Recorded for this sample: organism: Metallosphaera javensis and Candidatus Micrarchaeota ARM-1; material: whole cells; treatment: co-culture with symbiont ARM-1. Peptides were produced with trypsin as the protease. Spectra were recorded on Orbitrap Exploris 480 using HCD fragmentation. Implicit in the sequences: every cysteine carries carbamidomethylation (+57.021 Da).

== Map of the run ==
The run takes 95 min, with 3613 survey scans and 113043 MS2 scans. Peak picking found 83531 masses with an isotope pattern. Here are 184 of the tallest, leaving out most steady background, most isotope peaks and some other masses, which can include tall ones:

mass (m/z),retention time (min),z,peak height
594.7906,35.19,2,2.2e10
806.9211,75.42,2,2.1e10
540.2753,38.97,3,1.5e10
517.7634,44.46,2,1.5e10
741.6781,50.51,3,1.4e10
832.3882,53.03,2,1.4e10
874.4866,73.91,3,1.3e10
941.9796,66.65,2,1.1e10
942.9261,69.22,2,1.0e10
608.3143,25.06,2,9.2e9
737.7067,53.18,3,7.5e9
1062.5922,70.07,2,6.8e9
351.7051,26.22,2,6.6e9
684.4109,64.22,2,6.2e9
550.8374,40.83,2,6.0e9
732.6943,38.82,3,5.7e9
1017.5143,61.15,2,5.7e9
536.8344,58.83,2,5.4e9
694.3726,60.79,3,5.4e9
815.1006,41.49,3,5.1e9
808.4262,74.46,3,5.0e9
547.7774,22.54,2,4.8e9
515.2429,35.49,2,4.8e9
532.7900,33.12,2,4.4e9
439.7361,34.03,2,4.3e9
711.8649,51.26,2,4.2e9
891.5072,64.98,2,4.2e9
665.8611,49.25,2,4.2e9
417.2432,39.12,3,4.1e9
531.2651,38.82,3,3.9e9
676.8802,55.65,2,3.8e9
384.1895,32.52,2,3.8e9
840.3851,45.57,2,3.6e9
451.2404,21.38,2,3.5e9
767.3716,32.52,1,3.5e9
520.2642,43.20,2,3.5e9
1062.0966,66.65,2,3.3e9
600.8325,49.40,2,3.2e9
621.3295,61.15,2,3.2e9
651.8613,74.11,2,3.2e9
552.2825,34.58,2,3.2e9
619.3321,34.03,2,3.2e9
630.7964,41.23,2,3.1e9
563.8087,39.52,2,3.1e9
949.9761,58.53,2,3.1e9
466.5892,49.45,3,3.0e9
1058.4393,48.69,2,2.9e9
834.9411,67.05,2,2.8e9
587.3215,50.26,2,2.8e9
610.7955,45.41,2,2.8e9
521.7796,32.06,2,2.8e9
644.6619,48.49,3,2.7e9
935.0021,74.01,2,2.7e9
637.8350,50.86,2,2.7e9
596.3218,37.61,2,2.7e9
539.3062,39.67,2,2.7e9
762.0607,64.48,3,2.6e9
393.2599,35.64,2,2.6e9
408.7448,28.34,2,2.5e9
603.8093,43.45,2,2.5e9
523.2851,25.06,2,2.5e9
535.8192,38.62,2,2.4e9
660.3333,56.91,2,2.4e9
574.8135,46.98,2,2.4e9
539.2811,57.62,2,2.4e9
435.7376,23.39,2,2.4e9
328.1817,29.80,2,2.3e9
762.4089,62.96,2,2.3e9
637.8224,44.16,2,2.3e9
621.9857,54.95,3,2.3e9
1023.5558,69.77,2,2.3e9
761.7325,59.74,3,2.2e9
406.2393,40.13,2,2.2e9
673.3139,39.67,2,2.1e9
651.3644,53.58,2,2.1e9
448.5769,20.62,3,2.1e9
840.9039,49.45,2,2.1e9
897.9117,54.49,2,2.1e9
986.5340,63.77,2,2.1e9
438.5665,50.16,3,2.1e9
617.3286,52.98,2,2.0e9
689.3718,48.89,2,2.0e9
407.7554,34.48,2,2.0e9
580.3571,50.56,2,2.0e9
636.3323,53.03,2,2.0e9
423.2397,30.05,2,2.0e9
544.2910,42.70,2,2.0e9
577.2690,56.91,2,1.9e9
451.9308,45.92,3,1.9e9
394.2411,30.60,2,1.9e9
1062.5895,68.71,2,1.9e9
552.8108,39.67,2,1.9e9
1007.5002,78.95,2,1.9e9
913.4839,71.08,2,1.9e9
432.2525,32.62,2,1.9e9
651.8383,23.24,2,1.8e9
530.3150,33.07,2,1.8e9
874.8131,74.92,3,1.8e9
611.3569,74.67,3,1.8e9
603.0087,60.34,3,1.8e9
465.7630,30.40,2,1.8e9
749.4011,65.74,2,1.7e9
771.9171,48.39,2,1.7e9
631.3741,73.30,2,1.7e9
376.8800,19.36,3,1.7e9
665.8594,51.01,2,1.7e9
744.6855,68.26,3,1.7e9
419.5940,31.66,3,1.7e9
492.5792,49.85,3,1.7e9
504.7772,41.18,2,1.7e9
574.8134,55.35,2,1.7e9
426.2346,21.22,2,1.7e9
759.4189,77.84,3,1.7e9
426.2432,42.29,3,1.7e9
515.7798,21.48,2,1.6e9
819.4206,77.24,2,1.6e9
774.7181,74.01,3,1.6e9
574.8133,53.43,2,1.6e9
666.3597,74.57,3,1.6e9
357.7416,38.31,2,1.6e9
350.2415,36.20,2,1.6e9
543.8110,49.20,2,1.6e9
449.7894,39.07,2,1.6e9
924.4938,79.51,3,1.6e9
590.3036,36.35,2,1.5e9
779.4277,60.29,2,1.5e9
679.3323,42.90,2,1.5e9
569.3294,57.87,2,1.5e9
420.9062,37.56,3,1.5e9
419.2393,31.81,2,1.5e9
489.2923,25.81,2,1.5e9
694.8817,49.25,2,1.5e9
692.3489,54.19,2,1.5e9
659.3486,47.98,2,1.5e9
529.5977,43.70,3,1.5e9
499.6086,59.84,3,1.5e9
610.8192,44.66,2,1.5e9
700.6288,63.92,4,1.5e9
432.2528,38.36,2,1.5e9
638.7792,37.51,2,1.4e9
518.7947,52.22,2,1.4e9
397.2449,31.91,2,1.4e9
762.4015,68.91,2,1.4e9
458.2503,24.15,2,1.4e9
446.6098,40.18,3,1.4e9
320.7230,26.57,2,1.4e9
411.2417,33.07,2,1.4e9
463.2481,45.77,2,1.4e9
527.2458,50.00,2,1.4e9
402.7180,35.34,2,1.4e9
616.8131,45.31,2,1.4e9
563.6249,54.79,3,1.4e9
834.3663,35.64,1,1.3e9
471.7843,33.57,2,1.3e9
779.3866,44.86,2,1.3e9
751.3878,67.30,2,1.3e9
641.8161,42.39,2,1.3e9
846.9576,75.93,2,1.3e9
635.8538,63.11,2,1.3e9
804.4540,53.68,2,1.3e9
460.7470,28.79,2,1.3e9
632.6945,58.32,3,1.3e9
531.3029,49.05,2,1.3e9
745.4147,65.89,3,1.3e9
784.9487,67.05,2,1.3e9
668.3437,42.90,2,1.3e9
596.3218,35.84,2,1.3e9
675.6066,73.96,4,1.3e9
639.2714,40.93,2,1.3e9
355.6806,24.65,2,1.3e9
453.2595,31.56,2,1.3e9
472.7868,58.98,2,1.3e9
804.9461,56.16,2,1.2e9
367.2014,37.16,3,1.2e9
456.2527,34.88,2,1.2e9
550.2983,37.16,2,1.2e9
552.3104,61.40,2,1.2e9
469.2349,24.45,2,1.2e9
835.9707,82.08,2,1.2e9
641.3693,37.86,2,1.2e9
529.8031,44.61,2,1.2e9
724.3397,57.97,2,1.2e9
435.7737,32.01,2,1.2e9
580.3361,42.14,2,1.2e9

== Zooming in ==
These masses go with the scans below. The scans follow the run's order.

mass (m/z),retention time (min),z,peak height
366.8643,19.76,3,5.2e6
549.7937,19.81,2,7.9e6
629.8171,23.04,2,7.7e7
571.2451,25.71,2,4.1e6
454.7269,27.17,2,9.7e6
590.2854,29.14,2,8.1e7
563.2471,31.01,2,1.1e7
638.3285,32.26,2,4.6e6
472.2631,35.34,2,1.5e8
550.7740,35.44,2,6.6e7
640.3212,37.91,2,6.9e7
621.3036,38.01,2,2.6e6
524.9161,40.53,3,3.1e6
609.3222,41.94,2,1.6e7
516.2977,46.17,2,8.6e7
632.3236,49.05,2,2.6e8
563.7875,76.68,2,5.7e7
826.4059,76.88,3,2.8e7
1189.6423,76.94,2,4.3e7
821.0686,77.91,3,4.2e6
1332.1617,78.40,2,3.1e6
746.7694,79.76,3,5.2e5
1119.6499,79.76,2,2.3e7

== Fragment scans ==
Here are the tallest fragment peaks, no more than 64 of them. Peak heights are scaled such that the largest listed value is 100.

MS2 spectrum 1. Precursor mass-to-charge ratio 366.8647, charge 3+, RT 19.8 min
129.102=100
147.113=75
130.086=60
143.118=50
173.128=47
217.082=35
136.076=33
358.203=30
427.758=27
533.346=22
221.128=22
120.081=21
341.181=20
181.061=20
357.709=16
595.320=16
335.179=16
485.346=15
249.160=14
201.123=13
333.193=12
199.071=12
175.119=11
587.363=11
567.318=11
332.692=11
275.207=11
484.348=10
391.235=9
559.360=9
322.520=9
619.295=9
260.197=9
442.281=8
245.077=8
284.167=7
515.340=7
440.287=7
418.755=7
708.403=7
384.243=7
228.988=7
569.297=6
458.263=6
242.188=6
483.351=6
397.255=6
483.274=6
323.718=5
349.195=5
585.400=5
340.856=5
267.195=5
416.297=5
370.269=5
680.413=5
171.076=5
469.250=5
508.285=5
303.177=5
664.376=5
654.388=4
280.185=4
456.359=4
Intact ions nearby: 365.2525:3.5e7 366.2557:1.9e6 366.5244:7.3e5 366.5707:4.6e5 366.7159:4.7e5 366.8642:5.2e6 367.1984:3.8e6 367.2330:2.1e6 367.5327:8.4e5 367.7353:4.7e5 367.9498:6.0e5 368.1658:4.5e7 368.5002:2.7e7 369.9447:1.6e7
Explained peaks: 147.113: y1; 260.197: y2; 397.255: y3; 654.388: y5; 384.243: y6++; 427.758: y7++; 245.077: b2; 129.102: y1-H2O; 130.086: y1-NH3; 242.188: y2-H2O; 508.285: y4-H2O; 418.755: y7-H2O++; 483.274: y8-H2O++; 217.082: a2; 458.263: ESLK internal
Best hit: DESLKD[Methyl]HLK
How sure: fair
Other possibilities: DESLK[Methyl]DHLK (speculative)
Too few site-determining ions to place the modification firmly.

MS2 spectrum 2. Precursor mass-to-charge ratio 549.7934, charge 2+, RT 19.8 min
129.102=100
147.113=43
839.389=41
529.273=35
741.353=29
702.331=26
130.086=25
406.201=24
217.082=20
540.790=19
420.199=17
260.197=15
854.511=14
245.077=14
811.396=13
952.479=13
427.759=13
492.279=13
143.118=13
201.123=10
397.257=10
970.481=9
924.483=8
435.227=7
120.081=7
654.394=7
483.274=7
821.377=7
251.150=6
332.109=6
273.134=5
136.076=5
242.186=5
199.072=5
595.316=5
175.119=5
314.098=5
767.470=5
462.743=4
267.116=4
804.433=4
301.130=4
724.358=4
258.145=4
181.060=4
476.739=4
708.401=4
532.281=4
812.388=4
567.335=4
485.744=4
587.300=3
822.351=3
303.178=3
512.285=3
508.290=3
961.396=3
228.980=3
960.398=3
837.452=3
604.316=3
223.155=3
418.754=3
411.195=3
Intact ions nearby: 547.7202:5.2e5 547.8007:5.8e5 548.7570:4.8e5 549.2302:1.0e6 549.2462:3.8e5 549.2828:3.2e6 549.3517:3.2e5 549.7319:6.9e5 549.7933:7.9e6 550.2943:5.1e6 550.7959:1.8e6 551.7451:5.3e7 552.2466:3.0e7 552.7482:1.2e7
Explained peaks: 147.113: y1; 260.197: y2; 397.257: y3; 512.285: y4; 654.394: y5; 767.470: y6; 854.511: y7; 427.759: y7++; 492.279: y8++; 245.077: b2; 332.109: b3; 587.300: b5; 702.331: b6; 839.389: b7; 420.199: b7++; 952.479: b8; 476.739: b8++; 129.102: y1-H2O; 130.086: y1-NH3; 242.186: y2-H2O; 418.754: y7-H2O++; 483.274: y8-H2O++; 314.098: b3-H2O; 821.377: b7-H2O; 411.195: b7-H2O++; 217.082: a2; 811.396: a7; 924.483: a8; 540.790: p-H2O++; 201.123: SL internal; 223.155: HL-CO internal; 251.150: HL internal; 258.145: K[Methyl]D internal; 508.290: LK[Methyl]DH internal
Best hit: DESLK[Methyl]DHLK
How sure: fair
Other possibilities: DESLKD[Methyl]HLK (speculative)
Too few site-determining ions to place the modification firmly.

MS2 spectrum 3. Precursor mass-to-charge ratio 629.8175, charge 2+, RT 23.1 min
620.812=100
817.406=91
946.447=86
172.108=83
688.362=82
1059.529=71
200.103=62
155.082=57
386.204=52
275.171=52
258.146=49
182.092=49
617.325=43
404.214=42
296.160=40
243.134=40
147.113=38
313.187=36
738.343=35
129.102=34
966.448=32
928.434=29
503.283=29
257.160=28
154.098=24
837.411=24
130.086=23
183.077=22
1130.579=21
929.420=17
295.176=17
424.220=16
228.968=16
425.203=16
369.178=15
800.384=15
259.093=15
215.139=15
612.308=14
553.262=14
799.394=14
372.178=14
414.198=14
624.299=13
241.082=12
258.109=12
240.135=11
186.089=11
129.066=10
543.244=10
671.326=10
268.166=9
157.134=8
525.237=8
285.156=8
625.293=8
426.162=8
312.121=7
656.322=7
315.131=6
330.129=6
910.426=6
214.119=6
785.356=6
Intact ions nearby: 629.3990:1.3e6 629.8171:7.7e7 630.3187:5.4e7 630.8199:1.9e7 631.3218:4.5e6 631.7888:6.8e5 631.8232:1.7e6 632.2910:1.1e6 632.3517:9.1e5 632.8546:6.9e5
Explained peaks: 147.113: y1; 275.171: y2; 404.214: y3; 503.283: y4; 617.325: y5; 688.362: y6; 817.406: y7; 946.447: y8; 1059.529: y9; 200.103: b2; 313.187: b3; 129.102: y1-H2O; 130.086: y1-NH3; 257.160: y2-H2O; 258.146: y2-NH3; 386.204: y3-H2O; 799.394: y7-H2O; 800.384: y7-NH3; 928.434: y8-H2O; 929.420: y8-NH3; 182.092: b2-H2O; 183.077: b2-NH3; 295.176: b3-H2O; 296.160: b3-NH3; 424.220: b4-H2O; 425.203: b4-NH3; 553.262: b5-H2O; 624.299: b6-H2O; 738.343: b7-H2O; 837.411: b8-H2O; 966.448: b9-H2O; 172.108: a2; 620.812: p-H2O++; 186.089: AN internal; 214.119: NV internal; 215.139: LE-CO internal; 241.082: EE-H2O internal; 243.134: LE internal; 258.109: EQ internal; 259.093: EE internal; 285.156: ANV internal; 312.121: EEA-H2O internal; 315.131: EAN internal; 330.129: EEA internal; 372.178: LEE internal; 414.198: EANV internal
Best hit: QALEEANVEQK
How sure: firm
Other possibilities: none close

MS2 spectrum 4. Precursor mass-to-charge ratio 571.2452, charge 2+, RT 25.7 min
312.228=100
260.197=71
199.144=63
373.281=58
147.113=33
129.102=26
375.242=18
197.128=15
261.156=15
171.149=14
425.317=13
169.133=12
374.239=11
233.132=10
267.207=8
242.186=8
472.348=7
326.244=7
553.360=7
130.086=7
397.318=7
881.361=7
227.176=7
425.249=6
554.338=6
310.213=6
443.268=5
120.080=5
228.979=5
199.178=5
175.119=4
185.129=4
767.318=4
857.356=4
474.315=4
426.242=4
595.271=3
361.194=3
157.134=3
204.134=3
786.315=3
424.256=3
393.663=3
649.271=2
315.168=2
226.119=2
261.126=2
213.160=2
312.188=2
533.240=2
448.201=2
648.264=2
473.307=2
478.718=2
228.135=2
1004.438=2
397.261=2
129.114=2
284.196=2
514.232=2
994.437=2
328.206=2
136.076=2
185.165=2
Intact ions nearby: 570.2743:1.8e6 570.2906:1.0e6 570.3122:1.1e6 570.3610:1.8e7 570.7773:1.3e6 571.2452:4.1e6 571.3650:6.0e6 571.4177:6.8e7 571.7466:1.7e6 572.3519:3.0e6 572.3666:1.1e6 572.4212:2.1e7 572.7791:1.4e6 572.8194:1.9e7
Explained peaks: 147.113: y1; 204.134: y2; 448.201: y4; 595.271: y5; 767.318: y7; 881.361: y8; 994.437: y9; 261.126: b2; 129.102: y1-H2O; 130.086: y1-NH3; 315.168: y3-H2O; 197.128: b2-CH4SO; 233.132: a2; 120.080: imm(F)
Best hit: M[Oxidation]LNGDFDEGK
How sure: good
Other possibilities: none close

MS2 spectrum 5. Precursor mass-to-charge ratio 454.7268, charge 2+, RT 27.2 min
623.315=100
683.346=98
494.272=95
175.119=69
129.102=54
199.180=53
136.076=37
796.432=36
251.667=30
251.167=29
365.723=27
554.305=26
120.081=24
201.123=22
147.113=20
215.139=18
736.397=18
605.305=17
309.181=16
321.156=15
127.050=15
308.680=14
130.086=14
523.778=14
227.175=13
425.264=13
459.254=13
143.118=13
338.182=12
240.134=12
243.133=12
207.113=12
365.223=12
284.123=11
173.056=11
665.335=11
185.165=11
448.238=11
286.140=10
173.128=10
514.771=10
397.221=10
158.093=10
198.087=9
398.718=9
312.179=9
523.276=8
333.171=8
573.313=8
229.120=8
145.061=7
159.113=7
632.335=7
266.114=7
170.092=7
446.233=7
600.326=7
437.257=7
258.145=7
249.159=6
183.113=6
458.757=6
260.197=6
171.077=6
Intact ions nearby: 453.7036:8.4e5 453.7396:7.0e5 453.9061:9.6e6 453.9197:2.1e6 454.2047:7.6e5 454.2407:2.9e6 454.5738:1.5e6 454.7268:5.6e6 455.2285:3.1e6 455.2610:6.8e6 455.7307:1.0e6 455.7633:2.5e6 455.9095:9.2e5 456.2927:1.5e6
Explained peaks: 175.119: y1; 338.182: y2; 494.272: y4; 623.315: y5; 736.397: y6; 173.056: b2; 286.140: b3; 158.093: y1-NH3; 321.156: y2-NH3; 605.305: y5-H2O; 145.061: a2; 258.145: a3; 136.076: imm(Y)
Best hit: GDIEGVYR
How sure: good
Other possibilities: none close

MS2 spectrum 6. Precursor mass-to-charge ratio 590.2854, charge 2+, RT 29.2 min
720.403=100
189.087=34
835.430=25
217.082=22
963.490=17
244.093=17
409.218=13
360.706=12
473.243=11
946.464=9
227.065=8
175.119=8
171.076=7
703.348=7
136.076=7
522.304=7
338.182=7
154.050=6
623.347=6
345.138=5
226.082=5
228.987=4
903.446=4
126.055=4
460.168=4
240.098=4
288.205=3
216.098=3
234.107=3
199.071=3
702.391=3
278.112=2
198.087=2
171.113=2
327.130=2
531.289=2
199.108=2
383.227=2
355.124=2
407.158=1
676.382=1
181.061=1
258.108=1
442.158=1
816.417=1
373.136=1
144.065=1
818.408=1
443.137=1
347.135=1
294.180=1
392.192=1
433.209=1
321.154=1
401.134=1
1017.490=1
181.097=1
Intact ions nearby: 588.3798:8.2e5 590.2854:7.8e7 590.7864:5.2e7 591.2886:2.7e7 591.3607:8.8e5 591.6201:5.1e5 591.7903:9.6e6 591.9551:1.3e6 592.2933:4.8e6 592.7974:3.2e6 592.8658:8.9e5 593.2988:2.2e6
Explained peaks: 175.119: y1; 338.182: y2; 409.218: y3; 522.304: y4; 623.347: y5; 720.403: y6; 360.706: y6++; 835.430: y7; 963.490: y8; 217.082: b2; 345.138: b3; 460.168: b4; 321.154: y2-NH3; 392.192: y3-NH3; 702.391: y6-H2O; 818.408: y7-NH3; 946.464: y8-NH3; 473.243: y8-H2O++; 199.071: b2-H2O; 327.130: b3-H2O; 442.158: b4-H2O; 443.137: b4-NH3; 189.087: a2; 171.113: PT-CO internal; 181.097: PT-H2O internal; 199.108: PT internal; 216.098: QD-CO internal; 240.098: EQ-H2O internal; 244.093: QD internal; 258.108: EQ internal; 355.124: EQD-H2O internal; 373.136: EQD internal; 383.227: PTLA internal; 136.076: imm(Y)
Best hit: SEQDPTLAYR
How sure: firm
Other possibilities: none close

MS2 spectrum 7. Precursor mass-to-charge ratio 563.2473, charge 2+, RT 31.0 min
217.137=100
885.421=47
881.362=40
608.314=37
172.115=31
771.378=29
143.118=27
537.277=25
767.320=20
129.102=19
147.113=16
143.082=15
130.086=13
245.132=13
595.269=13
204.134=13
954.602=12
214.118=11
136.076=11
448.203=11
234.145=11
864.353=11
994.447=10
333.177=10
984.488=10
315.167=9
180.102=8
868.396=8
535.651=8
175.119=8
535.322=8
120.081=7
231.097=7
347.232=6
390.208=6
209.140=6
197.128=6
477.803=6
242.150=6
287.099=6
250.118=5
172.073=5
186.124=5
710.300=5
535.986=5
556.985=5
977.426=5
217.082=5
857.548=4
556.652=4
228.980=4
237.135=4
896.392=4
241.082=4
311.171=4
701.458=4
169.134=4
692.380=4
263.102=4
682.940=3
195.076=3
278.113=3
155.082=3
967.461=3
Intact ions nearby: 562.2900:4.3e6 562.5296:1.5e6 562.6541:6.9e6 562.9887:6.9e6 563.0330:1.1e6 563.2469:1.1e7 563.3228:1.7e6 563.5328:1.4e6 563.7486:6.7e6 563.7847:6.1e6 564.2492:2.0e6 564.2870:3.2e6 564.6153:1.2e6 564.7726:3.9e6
Against scan 4, the neutral mass is about 16.00 Da lighter. The peaks in common include scan 4's y1, y2, y4, y5, y7, y8 and y9. Shifted by that mass: scan 4's b2 to 245.132.
Explained peaks: 147.113: y1; 204.134: y2; 333.177: y3; 448.203: y4; 595.269: y5; 710.300: y6; 767.320: y7; 881.362: y8; 994.447: y9; 245.132: b2; 129.102: y1-H2O; 130.086: y1-NH3; 186.124: y2-H2O; 315.167: y3-H2O; 977.426: y9-NH3; 217.137: a2; 287.099: NGD internal; 120.081: imm(F)
Best hit: MLNGDFDEGK
How sure: firm
Other possibilities: none close

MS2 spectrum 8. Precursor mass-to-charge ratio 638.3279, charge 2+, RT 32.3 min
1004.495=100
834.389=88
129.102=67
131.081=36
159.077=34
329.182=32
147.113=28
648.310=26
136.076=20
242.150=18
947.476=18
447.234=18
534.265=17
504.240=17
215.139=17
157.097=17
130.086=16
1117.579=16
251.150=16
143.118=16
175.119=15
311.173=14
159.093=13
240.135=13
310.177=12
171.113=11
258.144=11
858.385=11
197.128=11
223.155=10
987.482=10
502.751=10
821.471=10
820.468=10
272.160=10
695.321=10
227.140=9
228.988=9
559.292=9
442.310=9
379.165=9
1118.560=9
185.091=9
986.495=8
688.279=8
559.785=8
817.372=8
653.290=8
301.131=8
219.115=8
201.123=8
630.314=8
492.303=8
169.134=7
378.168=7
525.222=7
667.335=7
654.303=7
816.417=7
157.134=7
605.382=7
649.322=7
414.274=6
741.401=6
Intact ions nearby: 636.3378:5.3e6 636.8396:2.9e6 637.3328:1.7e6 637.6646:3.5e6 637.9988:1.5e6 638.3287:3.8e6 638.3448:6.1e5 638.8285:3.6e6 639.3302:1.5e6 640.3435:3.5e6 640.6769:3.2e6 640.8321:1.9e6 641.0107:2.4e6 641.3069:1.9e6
Explained peaks: 147.113: y1; 310.177: y2; 447.234: y3; 534.265: y4; 648.310: y5; 834.389: y6; 947.476: y7; 1004.495: y8; 502.751: y8++; 1117.579: y9; 559.292: y9++; 159.077: b2; 272.160: b3; 329.182: b4; 129.102: y1-H2O; 130.086: y1-NH3; 311.173: b4-H2O; 131.081: a2; 143.118: IG-CO internal; 171.113: IG internal; 242.150: AIG internal; 301.131: WN internal; 525.222: WNSH internal; 136.076: imm(Y); 159.093: imm(W)
Best hit: SAIGIWNSHYK
How sure: firm
Other possibilities: none close

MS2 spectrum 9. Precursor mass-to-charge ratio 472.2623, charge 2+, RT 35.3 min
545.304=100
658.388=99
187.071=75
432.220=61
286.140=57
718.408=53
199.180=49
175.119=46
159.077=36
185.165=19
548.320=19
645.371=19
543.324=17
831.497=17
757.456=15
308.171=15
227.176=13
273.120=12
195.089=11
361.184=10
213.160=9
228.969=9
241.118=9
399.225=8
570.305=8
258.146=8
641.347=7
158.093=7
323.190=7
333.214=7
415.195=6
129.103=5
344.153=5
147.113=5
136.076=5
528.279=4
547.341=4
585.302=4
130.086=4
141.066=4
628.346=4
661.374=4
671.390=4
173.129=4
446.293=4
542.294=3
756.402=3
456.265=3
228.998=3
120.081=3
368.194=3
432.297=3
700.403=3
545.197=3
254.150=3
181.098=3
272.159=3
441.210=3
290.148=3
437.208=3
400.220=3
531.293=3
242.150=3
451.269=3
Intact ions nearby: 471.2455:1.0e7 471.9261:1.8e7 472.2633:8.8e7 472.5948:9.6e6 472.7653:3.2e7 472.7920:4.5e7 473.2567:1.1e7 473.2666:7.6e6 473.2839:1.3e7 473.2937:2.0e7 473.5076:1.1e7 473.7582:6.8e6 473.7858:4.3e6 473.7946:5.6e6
Explained peaks: 175.119: y1; 290.148: y2; 361.184: y3; 432.220: y4; 545.304: y5; 658.388: y6; 757.456: y7; 187.071: b2; 286.140: b3; 399.225: b4; 158.093: y1-NH3; 273.120: y2-NH3; 344.153: y3-NH3; 415.195: y4-NH3; 528.279: y5-NH3; 159.077: a2; 258.146: a3; 185.165: VI-CO internal; 199.180: IL-CO internal; 213.160: VI internal; 227.176: IL internal
Best hit: DAVILAADR
How sure: firm
Other possibilities: none close

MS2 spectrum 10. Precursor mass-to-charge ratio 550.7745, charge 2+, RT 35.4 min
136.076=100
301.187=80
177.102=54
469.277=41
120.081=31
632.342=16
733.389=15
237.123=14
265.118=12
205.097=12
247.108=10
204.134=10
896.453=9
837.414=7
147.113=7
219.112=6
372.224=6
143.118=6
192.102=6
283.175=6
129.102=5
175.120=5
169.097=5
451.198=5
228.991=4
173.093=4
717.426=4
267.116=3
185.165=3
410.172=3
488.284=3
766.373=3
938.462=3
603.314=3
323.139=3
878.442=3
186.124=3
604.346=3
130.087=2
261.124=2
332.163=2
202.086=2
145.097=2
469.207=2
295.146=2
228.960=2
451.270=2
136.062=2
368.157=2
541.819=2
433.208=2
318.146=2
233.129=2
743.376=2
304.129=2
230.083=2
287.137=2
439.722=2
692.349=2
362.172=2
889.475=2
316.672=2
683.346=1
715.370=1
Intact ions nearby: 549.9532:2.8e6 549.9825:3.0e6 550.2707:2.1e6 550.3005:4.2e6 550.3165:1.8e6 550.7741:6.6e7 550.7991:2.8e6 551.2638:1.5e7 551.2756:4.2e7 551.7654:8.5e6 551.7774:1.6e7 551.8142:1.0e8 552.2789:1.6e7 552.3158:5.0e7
Explained peaks: 147.113: y1; 204.134: y2; 301.187: y3; 372.224: y4; 469.277: y5; 632.342: y6; 316.672: y6++; 733.389: y7; 896.453: y8; 205.097: b2; 368.157: b3; 469.207: b4; 129.102: y1-H2O; 130.087: y1-NH3; 186.124: y2-H2O; 283.175: y3-H2O; 715.370: y7-H2O; 878.442: y8-H2O; 439.722: y8-H2O++; 451.198: b4-H2O; 177.102: a2; 169.097: PA internal; 233.129: YP-CO internal; 237.123: YT-CO internal; 247.108: YT-H2O internal; 261.124: YP internal; 265.118: YT internal; 332.163: YPA internal; 362.172: TYP internal; 433.208: TYPA internal; 120.081: imm(F); 136.076: imm(Y)
Best hit: GFYTYPAPGK
How sure: firm
Other possibilities: none close

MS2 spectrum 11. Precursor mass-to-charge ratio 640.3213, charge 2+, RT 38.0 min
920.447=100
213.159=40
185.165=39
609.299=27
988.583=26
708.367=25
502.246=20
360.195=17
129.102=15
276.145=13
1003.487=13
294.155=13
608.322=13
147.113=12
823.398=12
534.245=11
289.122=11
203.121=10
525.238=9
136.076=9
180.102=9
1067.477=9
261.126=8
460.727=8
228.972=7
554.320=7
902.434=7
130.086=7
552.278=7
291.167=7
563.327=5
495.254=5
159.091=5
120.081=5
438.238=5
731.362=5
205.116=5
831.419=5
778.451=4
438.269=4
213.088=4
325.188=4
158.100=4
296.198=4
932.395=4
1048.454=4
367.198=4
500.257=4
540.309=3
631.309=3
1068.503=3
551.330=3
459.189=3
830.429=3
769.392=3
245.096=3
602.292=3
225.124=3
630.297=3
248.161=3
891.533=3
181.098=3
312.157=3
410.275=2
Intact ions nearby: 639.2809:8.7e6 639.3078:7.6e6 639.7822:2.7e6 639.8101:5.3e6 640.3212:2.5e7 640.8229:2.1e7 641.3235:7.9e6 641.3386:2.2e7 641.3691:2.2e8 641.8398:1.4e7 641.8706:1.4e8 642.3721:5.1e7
Explained peaks: 147.113: y1; 291.167: y3; 438.238: y4; 495.254: y5; 552.278: y6; 609.299: y7; 708.367: y8; 823.398: y9; 920.447: y10; 460.727: y10++; 1067.477: y11; 534.245: y11++; 213.159: b2; 360.195: b3; 129.102: y1-H2O; 130.086: y1-NH3; 902.434: y10-H2O; 1003.487: y11-CH4SO; 502.246: y11-CH4SO++; 525.238: y11-H2O++; 296.198: b3-CH4SO; 185.165: a2; 608.322: p-CH4SO++; 213.088: PD internal; 245.096: M[Oxidation]P internal; 261.126: IM[Oxidation] internal; 312.157: PDV internal; 459.189: M[Oxidation]PDV internal; 120.081: imm(F)
Best hit: VIM[Oxidation]PDVGGGFGSK
How sure: firm
Other possibilities: none close

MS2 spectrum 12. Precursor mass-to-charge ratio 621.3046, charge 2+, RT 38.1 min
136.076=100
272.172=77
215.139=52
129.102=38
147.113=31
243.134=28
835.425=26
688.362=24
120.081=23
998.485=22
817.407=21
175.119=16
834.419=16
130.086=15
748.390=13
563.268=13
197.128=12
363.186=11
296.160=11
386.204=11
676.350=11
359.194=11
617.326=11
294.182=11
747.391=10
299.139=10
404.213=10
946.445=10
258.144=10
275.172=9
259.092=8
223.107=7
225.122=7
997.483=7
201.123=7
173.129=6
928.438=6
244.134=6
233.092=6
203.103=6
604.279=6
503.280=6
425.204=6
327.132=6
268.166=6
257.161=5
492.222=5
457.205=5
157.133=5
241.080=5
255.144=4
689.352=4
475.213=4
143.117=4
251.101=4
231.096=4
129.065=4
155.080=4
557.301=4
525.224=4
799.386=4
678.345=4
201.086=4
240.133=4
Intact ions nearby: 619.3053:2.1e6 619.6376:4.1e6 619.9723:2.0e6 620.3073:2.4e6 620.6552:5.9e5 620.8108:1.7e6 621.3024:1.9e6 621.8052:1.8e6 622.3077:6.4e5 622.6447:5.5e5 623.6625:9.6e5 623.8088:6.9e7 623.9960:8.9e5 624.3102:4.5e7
Against scan 3, this peptide measures about 17.03 Da lighter. Shared peaks include that scan's y1, y2, y3, y4, y5, y6, y7 and y8. Moved by the same mass: scan 3's b3 to 296.160.
Explained peaks: 147.113: y1; 275.172: y2; 404.213: y3; 503.280: y4; 617.326: y5; 688.362: y6; 817.407: y7; 946.445: y8; 296.160: b3; 425.204: b4; 129.102: y1-H2O; 130.086: y1-NH3; 257.161: y2-H2O; 258.144: y2-NH3; 386.204: y3-H2O; 799.386: y7-H2O; 928.438: y8-H2O; 155.080: a2; 268.166: a3
Best hit: [Gln->pyro-Glu]-QALEEANVEQK
How sure: firm
Other possibilities: none close

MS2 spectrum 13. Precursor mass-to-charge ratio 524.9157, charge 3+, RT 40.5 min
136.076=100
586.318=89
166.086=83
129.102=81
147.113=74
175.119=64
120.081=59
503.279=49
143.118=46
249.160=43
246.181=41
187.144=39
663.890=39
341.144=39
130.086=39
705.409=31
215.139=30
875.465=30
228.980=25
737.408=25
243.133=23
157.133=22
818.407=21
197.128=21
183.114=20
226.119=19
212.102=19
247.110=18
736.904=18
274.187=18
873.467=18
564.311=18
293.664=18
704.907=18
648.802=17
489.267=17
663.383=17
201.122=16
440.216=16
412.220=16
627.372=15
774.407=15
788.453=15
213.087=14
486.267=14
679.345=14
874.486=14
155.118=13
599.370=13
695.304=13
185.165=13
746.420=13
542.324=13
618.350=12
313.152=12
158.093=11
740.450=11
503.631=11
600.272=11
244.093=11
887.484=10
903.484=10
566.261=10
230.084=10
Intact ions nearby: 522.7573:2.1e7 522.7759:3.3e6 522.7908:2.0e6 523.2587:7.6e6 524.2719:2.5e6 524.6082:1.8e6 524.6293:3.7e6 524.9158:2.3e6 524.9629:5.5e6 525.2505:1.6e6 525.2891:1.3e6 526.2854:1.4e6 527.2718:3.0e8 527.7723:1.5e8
Explained peaks: none made
Best hit: no peptide assigned

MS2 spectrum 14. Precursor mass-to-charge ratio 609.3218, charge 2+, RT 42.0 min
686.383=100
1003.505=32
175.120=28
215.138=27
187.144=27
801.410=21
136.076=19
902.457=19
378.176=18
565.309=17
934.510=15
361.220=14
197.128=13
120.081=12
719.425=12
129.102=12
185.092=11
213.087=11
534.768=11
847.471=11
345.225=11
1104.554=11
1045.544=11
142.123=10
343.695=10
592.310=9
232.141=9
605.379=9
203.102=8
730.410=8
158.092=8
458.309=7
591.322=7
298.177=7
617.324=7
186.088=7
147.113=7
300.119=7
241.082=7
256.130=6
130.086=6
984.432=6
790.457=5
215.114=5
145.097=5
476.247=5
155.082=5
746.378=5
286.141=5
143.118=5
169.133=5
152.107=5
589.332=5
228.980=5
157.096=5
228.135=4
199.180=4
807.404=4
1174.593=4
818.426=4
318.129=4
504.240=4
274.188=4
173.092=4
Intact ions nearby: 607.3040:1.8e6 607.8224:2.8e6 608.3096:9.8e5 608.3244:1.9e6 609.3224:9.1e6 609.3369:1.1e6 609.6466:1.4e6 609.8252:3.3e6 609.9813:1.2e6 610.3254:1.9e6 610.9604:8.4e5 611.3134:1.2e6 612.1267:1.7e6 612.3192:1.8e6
Explained peaks: 175.120: y1; 274.188: y2; 361.220: y3; 476.247: y4; 589.332: y5; 686.383: y6; 343.695: y6++; 801.410: y7; 902.457: y8; 1003.505: y9; 1104.554: y10; 215.138: b2; 158.092: y1-NH3; 197.128: b2-H2O; 298.177: b3-H2O; 187.144: a2; 185.092: DP-CO internal; 203.102: TT internal; 213.087: DP internal; 300.119: TTD-H2O internal; 318.129: TTD internal
Best hit: LTTTDPLDSVR
How sure: firm
Other possibilities: none close

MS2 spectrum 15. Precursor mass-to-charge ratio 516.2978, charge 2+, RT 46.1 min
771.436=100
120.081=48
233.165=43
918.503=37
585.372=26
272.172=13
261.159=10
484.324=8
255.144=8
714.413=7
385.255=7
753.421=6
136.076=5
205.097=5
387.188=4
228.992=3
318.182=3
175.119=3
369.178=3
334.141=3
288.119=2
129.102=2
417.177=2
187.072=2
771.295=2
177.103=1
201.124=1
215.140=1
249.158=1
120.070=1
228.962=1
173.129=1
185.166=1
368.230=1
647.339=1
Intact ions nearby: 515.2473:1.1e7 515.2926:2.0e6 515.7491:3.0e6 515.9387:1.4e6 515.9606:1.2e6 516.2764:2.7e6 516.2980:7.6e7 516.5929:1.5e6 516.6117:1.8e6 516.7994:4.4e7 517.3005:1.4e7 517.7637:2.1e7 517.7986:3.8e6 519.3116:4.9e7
Explained peaks: 175.119: y1; 272.172: y2; 385.255: y3; 585.372: y5; 714.413: y6; 771.436: y7; 918.503: y8; 261.159: b2; 318.182: b3; 647.339: b6; 255.144: y2-NH3; 368.230: y3-NH3; 753.421: y7-H2O; 233.165: a2; 173.129: SL-CO internal; 177.103: FG-CO internal; 187.072: GE internal; 201.124: SL internal; 205.097: FG internal; 334.141: FGE internal; 387.188: GESL internal; 120.081: imm(F)
Best hit: IFGESLLPR
How sure: firm
Other possibilities: none close

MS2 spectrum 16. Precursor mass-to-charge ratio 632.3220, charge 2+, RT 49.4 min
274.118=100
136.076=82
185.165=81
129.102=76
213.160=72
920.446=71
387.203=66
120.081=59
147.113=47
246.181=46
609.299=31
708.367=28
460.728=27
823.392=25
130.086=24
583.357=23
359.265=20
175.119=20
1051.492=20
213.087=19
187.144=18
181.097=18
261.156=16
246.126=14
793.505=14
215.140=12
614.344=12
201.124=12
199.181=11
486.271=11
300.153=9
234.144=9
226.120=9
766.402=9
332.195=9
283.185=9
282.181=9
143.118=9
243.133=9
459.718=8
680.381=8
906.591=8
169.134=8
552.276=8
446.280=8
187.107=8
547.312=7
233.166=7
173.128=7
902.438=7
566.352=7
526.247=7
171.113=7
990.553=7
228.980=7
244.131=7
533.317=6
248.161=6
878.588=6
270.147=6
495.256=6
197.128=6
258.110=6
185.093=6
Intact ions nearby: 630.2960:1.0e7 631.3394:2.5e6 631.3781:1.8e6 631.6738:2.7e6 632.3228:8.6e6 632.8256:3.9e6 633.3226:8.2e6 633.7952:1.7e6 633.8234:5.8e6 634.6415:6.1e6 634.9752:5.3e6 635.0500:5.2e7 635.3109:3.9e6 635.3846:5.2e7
Compared with scan 11, this peptide measures about 16.00 Da lighter. Shared peaks include that scan's y1, y5, y6, y7, y8, y9, y10 and y10++. Shifted by that mass, divided by the ion's charge: that scan's y11 to 1051.492, y11++ to 526.247.
Explained peaks: 147.113: y1; 234.144: y2; 495.256: y5; 552.276: y6; 609.299: y7; 708.367: y8; 823.392: y9; 920.446: y10; 460.728: y10++; 1051.492: y11; 526.247: y11++; 213.160: b2; 129.102: y1-H2O; 130.086: y1-NH3; 902.438: y10-H2O; 185.165: a2; 120.081: imm(F)
Best hit: VIMPDVGGGFGSK
How sure: firm
Other possibilities: none close

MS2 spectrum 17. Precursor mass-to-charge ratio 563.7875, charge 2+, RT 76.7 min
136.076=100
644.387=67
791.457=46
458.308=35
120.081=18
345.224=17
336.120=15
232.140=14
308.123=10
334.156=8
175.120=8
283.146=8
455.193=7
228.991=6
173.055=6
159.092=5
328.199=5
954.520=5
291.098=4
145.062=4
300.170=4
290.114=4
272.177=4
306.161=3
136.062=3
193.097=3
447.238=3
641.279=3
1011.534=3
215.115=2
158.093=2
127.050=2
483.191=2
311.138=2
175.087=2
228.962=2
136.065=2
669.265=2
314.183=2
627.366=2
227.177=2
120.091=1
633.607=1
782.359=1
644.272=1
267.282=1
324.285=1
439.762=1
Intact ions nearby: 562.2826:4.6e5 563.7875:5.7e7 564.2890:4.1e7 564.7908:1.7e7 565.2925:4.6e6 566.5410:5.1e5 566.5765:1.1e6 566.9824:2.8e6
Explained peaks: 175.120: y1; 232.140: y2; 345.224: y3; 458.308: y4; 644.387: y5; 791.457: y6; 954.520: y7; 1011.534: y8; 173.055: b2; 336.120: b3; 483.191: b4; 669.265: b5; 158.093: y1-NH3; 215.115: y2-NH3; 328.199: y3-NH3; 627.366: y5-NH3; 314.183: y5-NH3++; 145.062: a2; 308.123: a3; 455.193: a4; 227.177: IL internal; 272.177: WI-CO internal; 283.146: YF-CO internal; 300.170: WI internal; 306.161: FW-CO internal; 311.138: YF internal; 334.156: FW internal; 447.238: FWI internal; 120.081: imm(F); 136.076: imm(Y); 159.092: imm(W)
Best hit: DGYFWILGR
How sure: firm
Other possibilities: none close

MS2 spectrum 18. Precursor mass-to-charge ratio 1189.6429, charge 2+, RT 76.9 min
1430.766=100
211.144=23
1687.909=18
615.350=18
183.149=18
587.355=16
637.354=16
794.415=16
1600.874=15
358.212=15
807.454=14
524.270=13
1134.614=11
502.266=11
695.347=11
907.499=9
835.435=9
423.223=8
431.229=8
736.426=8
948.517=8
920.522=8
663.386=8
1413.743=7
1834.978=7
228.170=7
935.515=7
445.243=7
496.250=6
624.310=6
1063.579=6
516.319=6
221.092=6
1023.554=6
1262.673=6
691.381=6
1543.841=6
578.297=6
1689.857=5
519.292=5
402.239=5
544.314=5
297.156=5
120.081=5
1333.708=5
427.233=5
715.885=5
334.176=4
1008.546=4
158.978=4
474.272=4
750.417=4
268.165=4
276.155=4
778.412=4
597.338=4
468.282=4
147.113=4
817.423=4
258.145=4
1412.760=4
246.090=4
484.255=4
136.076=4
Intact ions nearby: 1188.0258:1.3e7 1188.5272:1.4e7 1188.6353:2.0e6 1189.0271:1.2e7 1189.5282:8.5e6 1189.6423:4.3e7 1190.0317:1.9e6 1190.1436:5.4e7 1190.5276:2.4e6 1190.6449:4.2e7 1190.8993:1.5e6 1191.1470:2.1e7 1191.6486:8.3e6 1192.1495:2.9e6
Explained peaks: 147.113: y1; 276.155: y2; 423.223: y3; 524.270: y4; 637.354: y5; 736.426: y6; 807.454: y7; 935.515: y8; 1063.579: y9; 1134.614: y10; 1262.673: y11; 1333.708: y12; 1430.766: y13; 715.885: y13++; 1543.841: y14; 1600.874: y15; 1687.909: y16; 1834.978: y17; 221.092: b2; 334.176: b3; 431.229: b4; 544.314: b5; 691.381: b6; 778.412: b7; 835.435: b8; 948.517: b9; 258.145: y2-H2O; 1412.760: y13-H2O; 1413.743: y13-NH3; 817.423: b8-H2O; 516.319: a5; 663.386: a6; 750.417: a7; 920.522: a9; 183.149: LP-CO internal; 211.144: LP internal; 268.165: GLP internal; 297.156: PAQ internal; 358.212: PLF internal; 445.243: PLFS internal; 496.250: PAQAQ internal; 502.266: PLFSG internal; 615.350: PLFSGL internal; 624.310: PAQAQQ internal; 120.081: imm(F); 136.076: imm(Y)
Best hit: YGLPLFSGLPAQAQQAVLTFEK
How sure: firm
Other possibilities: none close

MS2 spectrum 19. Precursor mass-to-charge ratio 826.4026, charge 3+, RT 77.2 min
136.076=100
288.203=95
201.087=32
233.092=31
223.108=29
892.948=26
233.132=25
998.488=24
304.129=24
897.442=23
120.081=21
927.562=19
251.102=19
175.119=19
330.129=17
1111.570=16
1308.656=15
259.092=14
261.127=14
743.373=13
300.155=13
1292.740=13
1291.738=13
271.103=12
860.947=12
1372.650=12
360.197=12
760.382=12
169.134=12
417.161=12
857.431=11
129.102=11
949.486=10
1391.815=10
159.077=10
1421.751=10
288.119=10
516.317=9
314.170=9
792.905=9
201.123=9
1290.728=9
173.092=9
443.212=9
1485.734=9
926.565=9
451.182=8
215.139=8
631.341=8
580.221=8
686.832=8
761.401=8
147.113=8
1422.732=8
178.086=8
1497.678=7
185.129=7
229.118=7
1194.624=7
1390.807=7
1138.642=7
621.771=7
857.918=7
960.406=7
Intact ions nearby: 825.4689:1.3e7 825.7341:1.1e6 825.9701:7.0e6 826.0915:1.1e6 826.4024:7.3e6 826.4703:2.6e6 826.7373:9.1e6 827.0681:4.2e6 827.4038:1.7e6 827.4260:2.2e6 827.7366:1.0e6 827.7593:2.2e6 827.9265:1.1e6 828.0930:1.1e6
Explained peaks: 175.119: y1; 288.203: y2; 516.317: y4; 631.341: y5; 760.382: y6; 897.442: y7; 998.488: y8; 1111.570: y9; 1372.650: y11; 686.832: y11++; 1485.734: y12; 743.373: y12++; 792.905: y13++; 857.431: y14++; 892.948: y15++; 949.486: y16++; 251.102: b2; 451.182: b4; 580.221: b5; 1308.656: y11-CH4SO; 860.947: y15-CH4SO++; 233.092: b2-H2O; 304.129: b3-H2O; 223.108: a2; 159.077: SA internal; 173.092: AE-CO internal; 185.129: IA internal; 201.087: AE internal; 201.123: EV-CO internal; 215.139: LT internal; 229.118: EV internal; 233.132: M[Oxidation]L-CO internal; 259.092: EE internal; 261.127: M[Oxidation]L internal; 288.119: SAE internal; 300.155: AEV internal; 314.170: EIA internal; 330.129: AEE internal; 417.161: SAEE internal; 443.212: AEEI internal; 136.076: imm(Y)
Best hit: YSAEEIAEVINM[Oxidation]LTHEDLDIR
How sure: firm
Other possibilities: none close

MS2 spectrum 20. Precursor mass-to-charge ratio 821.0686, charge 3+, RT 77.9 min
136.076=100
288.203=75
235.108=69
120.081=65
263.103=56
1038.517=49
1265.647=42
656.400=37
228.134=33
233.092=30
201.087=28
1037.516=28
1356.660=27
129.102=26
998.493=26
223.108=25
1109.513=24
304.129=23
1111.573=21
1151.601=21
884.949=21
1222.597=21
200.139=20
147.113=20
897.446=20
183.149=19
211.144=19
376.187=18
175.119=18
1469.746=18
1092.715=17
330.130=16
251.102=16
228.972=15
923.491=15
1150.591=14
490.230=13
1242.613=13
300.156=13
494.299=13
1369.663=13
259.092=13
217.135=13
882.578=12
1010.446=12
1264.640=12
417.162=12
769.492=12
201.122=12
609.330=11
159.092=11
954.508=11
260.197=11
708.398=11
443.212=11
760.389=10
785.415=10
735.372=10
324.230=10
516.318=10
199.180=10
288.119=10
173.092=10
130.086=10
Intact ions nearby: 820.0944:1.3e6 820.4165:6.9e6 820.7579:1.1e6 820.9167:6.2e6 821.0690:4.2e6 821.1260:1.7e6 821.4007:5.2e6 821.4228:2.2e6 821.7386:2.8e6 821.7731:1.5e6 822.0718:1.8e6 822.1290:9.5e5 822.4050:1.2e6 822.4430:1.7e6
Compared with scan 19, this peptide measures about 16.00 Da lighter. Recurring here: scan 19's b2, y1, y2, y4, y6, y7, y8 and y9. Shifted by that mass, divided by the ion's charge: that scan's y11 to 1356.660, y12 to 1469.746, y12++ to 735.372, y15++ to 884.949.
Explained peaks: 175.119: y1; 288.203: y2; 516.318: y4; 760.389: y6; 897.446: y7; 998.493: y8; 1111.573: y9; 1242.613: y10; 1356.660: y11; 1469.746: y12; 735.372: y12++; 884.949: y15++; 251.102: b2; 233.092: b2-H2O; 304.129: b3-H2O; 223.108: a2; 288.119: SAE internal; 300.156: AEV internal; 330.130: AEE internal; 417.162: SAEE internal; 443.212: AEEI internal; 136.076: imm(Y)
Best hit: YSAEEIAEVINMLTHEDLDIR
How sure: firm
Other possibilities: none close

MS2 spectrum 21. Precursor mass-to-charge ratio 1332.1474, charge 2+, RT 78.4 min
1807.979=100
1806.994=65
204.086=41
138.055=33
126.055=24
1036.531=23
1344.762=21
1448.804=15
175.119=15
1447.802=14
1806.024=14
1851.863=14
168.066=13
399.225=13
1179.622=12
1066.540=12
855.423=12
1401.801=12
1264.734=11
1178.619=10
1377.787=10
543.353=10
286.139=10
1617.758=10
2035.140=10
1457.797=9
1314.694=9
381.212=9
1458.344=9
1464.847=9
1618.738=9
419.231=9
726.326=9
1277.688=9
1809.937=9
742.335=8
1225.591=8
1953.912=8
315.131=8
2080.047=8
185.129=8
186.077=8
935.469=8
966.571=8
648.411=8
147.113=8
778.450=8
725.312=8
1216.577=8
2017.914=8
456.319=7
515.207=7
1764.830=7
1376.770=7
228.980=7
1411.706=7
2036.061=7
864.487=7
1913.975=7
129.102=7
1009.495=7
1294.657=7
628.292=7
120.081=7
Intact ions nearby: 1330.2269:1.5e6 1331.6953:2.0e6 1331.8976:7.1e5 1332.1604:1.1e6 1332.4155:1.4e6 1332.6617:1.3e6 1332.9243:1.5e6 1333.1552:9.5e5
Explained peaks: 147.113: y1; 648.411: y5; 864.487: y7; 1066.540: y9; 1179.622: y10; 1294.657: y11; 1617.758: y13; 1764.830: y14; 1851.863: y15; 286.139: b3; 399.225: b4; 129.102: y1-H2O; 1009.495: y17-H2O++; 381.212: b4-H2O; 120.081: imm(F)
Best hit: EVGLVEALSFCYDISDTDFQILK picked at isotope +1
How sure: firm
Other possibilities: none close

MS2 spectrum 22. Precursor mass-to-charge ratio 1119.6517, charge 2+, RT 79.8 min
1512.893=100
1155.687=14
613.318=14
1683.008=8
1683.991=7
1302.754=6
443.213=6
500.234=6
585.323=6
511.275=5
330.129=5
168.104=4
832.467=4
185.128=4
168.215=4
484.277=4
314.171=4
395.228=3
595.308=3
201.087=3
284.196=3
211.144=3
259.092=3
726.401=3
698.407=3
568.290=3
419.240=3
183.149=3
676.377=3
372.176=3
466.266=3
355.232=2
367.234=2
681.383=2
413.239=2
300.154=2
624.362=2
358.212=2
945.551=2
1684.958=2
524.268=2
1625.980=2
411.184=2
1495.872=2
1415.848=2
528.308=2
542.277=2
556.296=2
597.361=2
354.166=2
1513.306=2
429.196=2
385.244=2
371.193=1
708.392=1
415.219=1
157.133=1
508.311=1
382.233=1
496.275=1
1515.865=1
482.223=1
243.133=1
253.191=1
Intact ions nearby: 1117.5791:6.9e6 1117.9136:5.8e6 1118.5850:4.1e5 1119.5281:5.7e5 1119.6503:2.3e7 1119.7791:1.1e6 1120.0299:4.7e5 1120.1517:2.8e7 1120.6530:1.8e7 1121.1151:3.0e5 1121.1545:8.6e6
Explained peaks: 419.240: y3; 676.377: y6; 832.467: y8; 945.551: y9; 1155.687: y11; 1302.754: y12; 1415.848: y13; 1512.893: y14; 1625.980: y15; 1683.008: y16; 185.128: b2; 314.171: b3; 443.213: b4; 556.296: b5; 613.318: b6; 726.401: b7; 1495.872: y14-NH3; 595.308: b6-H2O; 708.392: b7-H2O; 157.133: a2; 415.219: a4; 585.323: a6; 698.407: a7; 183.149: IP-CO internal; 201.087: AE internal; 211.144: IP internal; 243.133: EL internal; 259.092: EE internal; 284.196: LGI internal; 300.154: ELG internal; 330.129: AEE internal; 354.166: EEL-H2O internal; 358.212: PIF internal; 372.176: EEL internal; 413.239: ELGI internal; 429.196: EELG internal
Best hit: LAEELGIPIFPIIGVGSLPFR
How sure: firm
Other possibilities: none close

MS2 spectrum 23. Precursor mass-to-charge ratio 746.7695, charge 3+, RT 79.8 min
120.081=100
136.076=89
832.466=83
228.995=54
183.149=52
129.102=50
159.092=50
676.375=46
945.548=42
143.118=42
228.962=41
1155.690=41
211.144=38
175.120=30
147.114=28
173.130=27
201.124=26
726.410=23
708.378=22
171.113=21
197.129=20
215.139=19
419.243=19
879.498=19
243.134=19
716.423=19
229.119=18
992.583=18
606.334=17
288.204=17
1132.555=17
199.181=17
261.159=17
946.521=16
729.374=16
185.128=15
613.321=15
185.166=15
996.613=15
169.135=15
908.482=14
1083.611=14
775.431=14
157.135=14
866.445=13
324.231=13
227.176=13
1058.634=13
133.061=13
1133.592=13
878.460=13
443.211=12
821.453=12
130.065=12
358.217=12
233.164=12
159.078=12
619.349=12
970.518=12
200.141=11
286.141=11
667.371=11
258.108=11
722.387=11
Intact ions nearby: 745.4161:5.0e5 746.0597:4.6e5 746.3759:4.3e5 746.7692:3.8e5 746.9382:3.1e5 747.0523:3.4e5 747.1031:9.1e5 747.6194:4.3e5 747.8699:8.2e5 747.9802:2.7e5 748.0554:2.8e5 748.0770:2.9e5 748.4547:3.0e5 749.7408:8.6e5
The same neutral mass as scan 22, at another charge and at about the same time. The peaks in common include that scan's b4, b6, b7, y3, y6, y8, y9 and y11.
Explained peaks: 175.120: y1; 419.243: y3; 619.349: y5; 676.375: y6; 775.431: y7; 832.466: y8; 945.548: y9; 1058.634: y10; 1155.690: y11; 185.128: b2; 443.211: b4; 613.321: b6; 726.410: b7; 1083.611: b10; 157.135: a2; 120.081: imm(F)
Best hit: LAEELGIPIFPIIGVGSLPFR
How sure: firm
Other possibilities: none close

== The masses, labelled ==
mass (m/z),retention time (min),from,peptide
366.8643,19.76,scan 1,DESLKD[Methyl]HLK (site uncertain)
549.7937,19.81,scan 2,DESLK[Methyl]DHLK (site uncertain)
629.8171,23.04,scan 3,QALEEANVEQK
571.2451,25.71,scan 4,M[Oxidation]LNGDFDEGK
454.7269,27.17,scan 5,GDIEGVYR
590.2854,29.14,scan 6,SEQDPTLAYR
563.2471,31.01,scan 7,MLNGDFDEGK
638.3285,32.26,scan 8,SAIGIWNSHYK
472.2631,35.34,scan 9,DAVILAADR
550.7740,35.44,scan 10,GFYTYPAPGK
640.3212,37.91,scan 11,VIM[Oxidation]PDVGGGFGSK
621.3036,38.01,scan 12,[Gln->pyro-Glu]-QALEEANVEQK
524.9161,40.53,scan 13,not assigned
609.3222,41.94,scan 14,LTTTDPLDSVR
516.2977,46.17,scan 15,IFGESLLPR
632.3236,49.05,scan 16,VIMPDVGGGFGSK
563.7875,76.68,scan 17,DGYFWILGR
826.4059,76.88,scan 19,YSAEEIAEVINM[Oxidation]LTHEDLDIR
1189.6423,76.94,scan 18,YGLPLFSGLPAQAQQAVLTFEK
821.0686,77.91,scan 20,YSAEEIAEVINMLTHEDLDIR
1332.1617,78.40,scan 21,EVGLVEALSFCYDISDTDFQILK picked at isotope +1
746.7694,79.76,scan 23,LAEELGIPIFPIIGVGSLPFR
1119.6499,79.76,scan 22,LAEELGIPIFPIIGVGSLPFR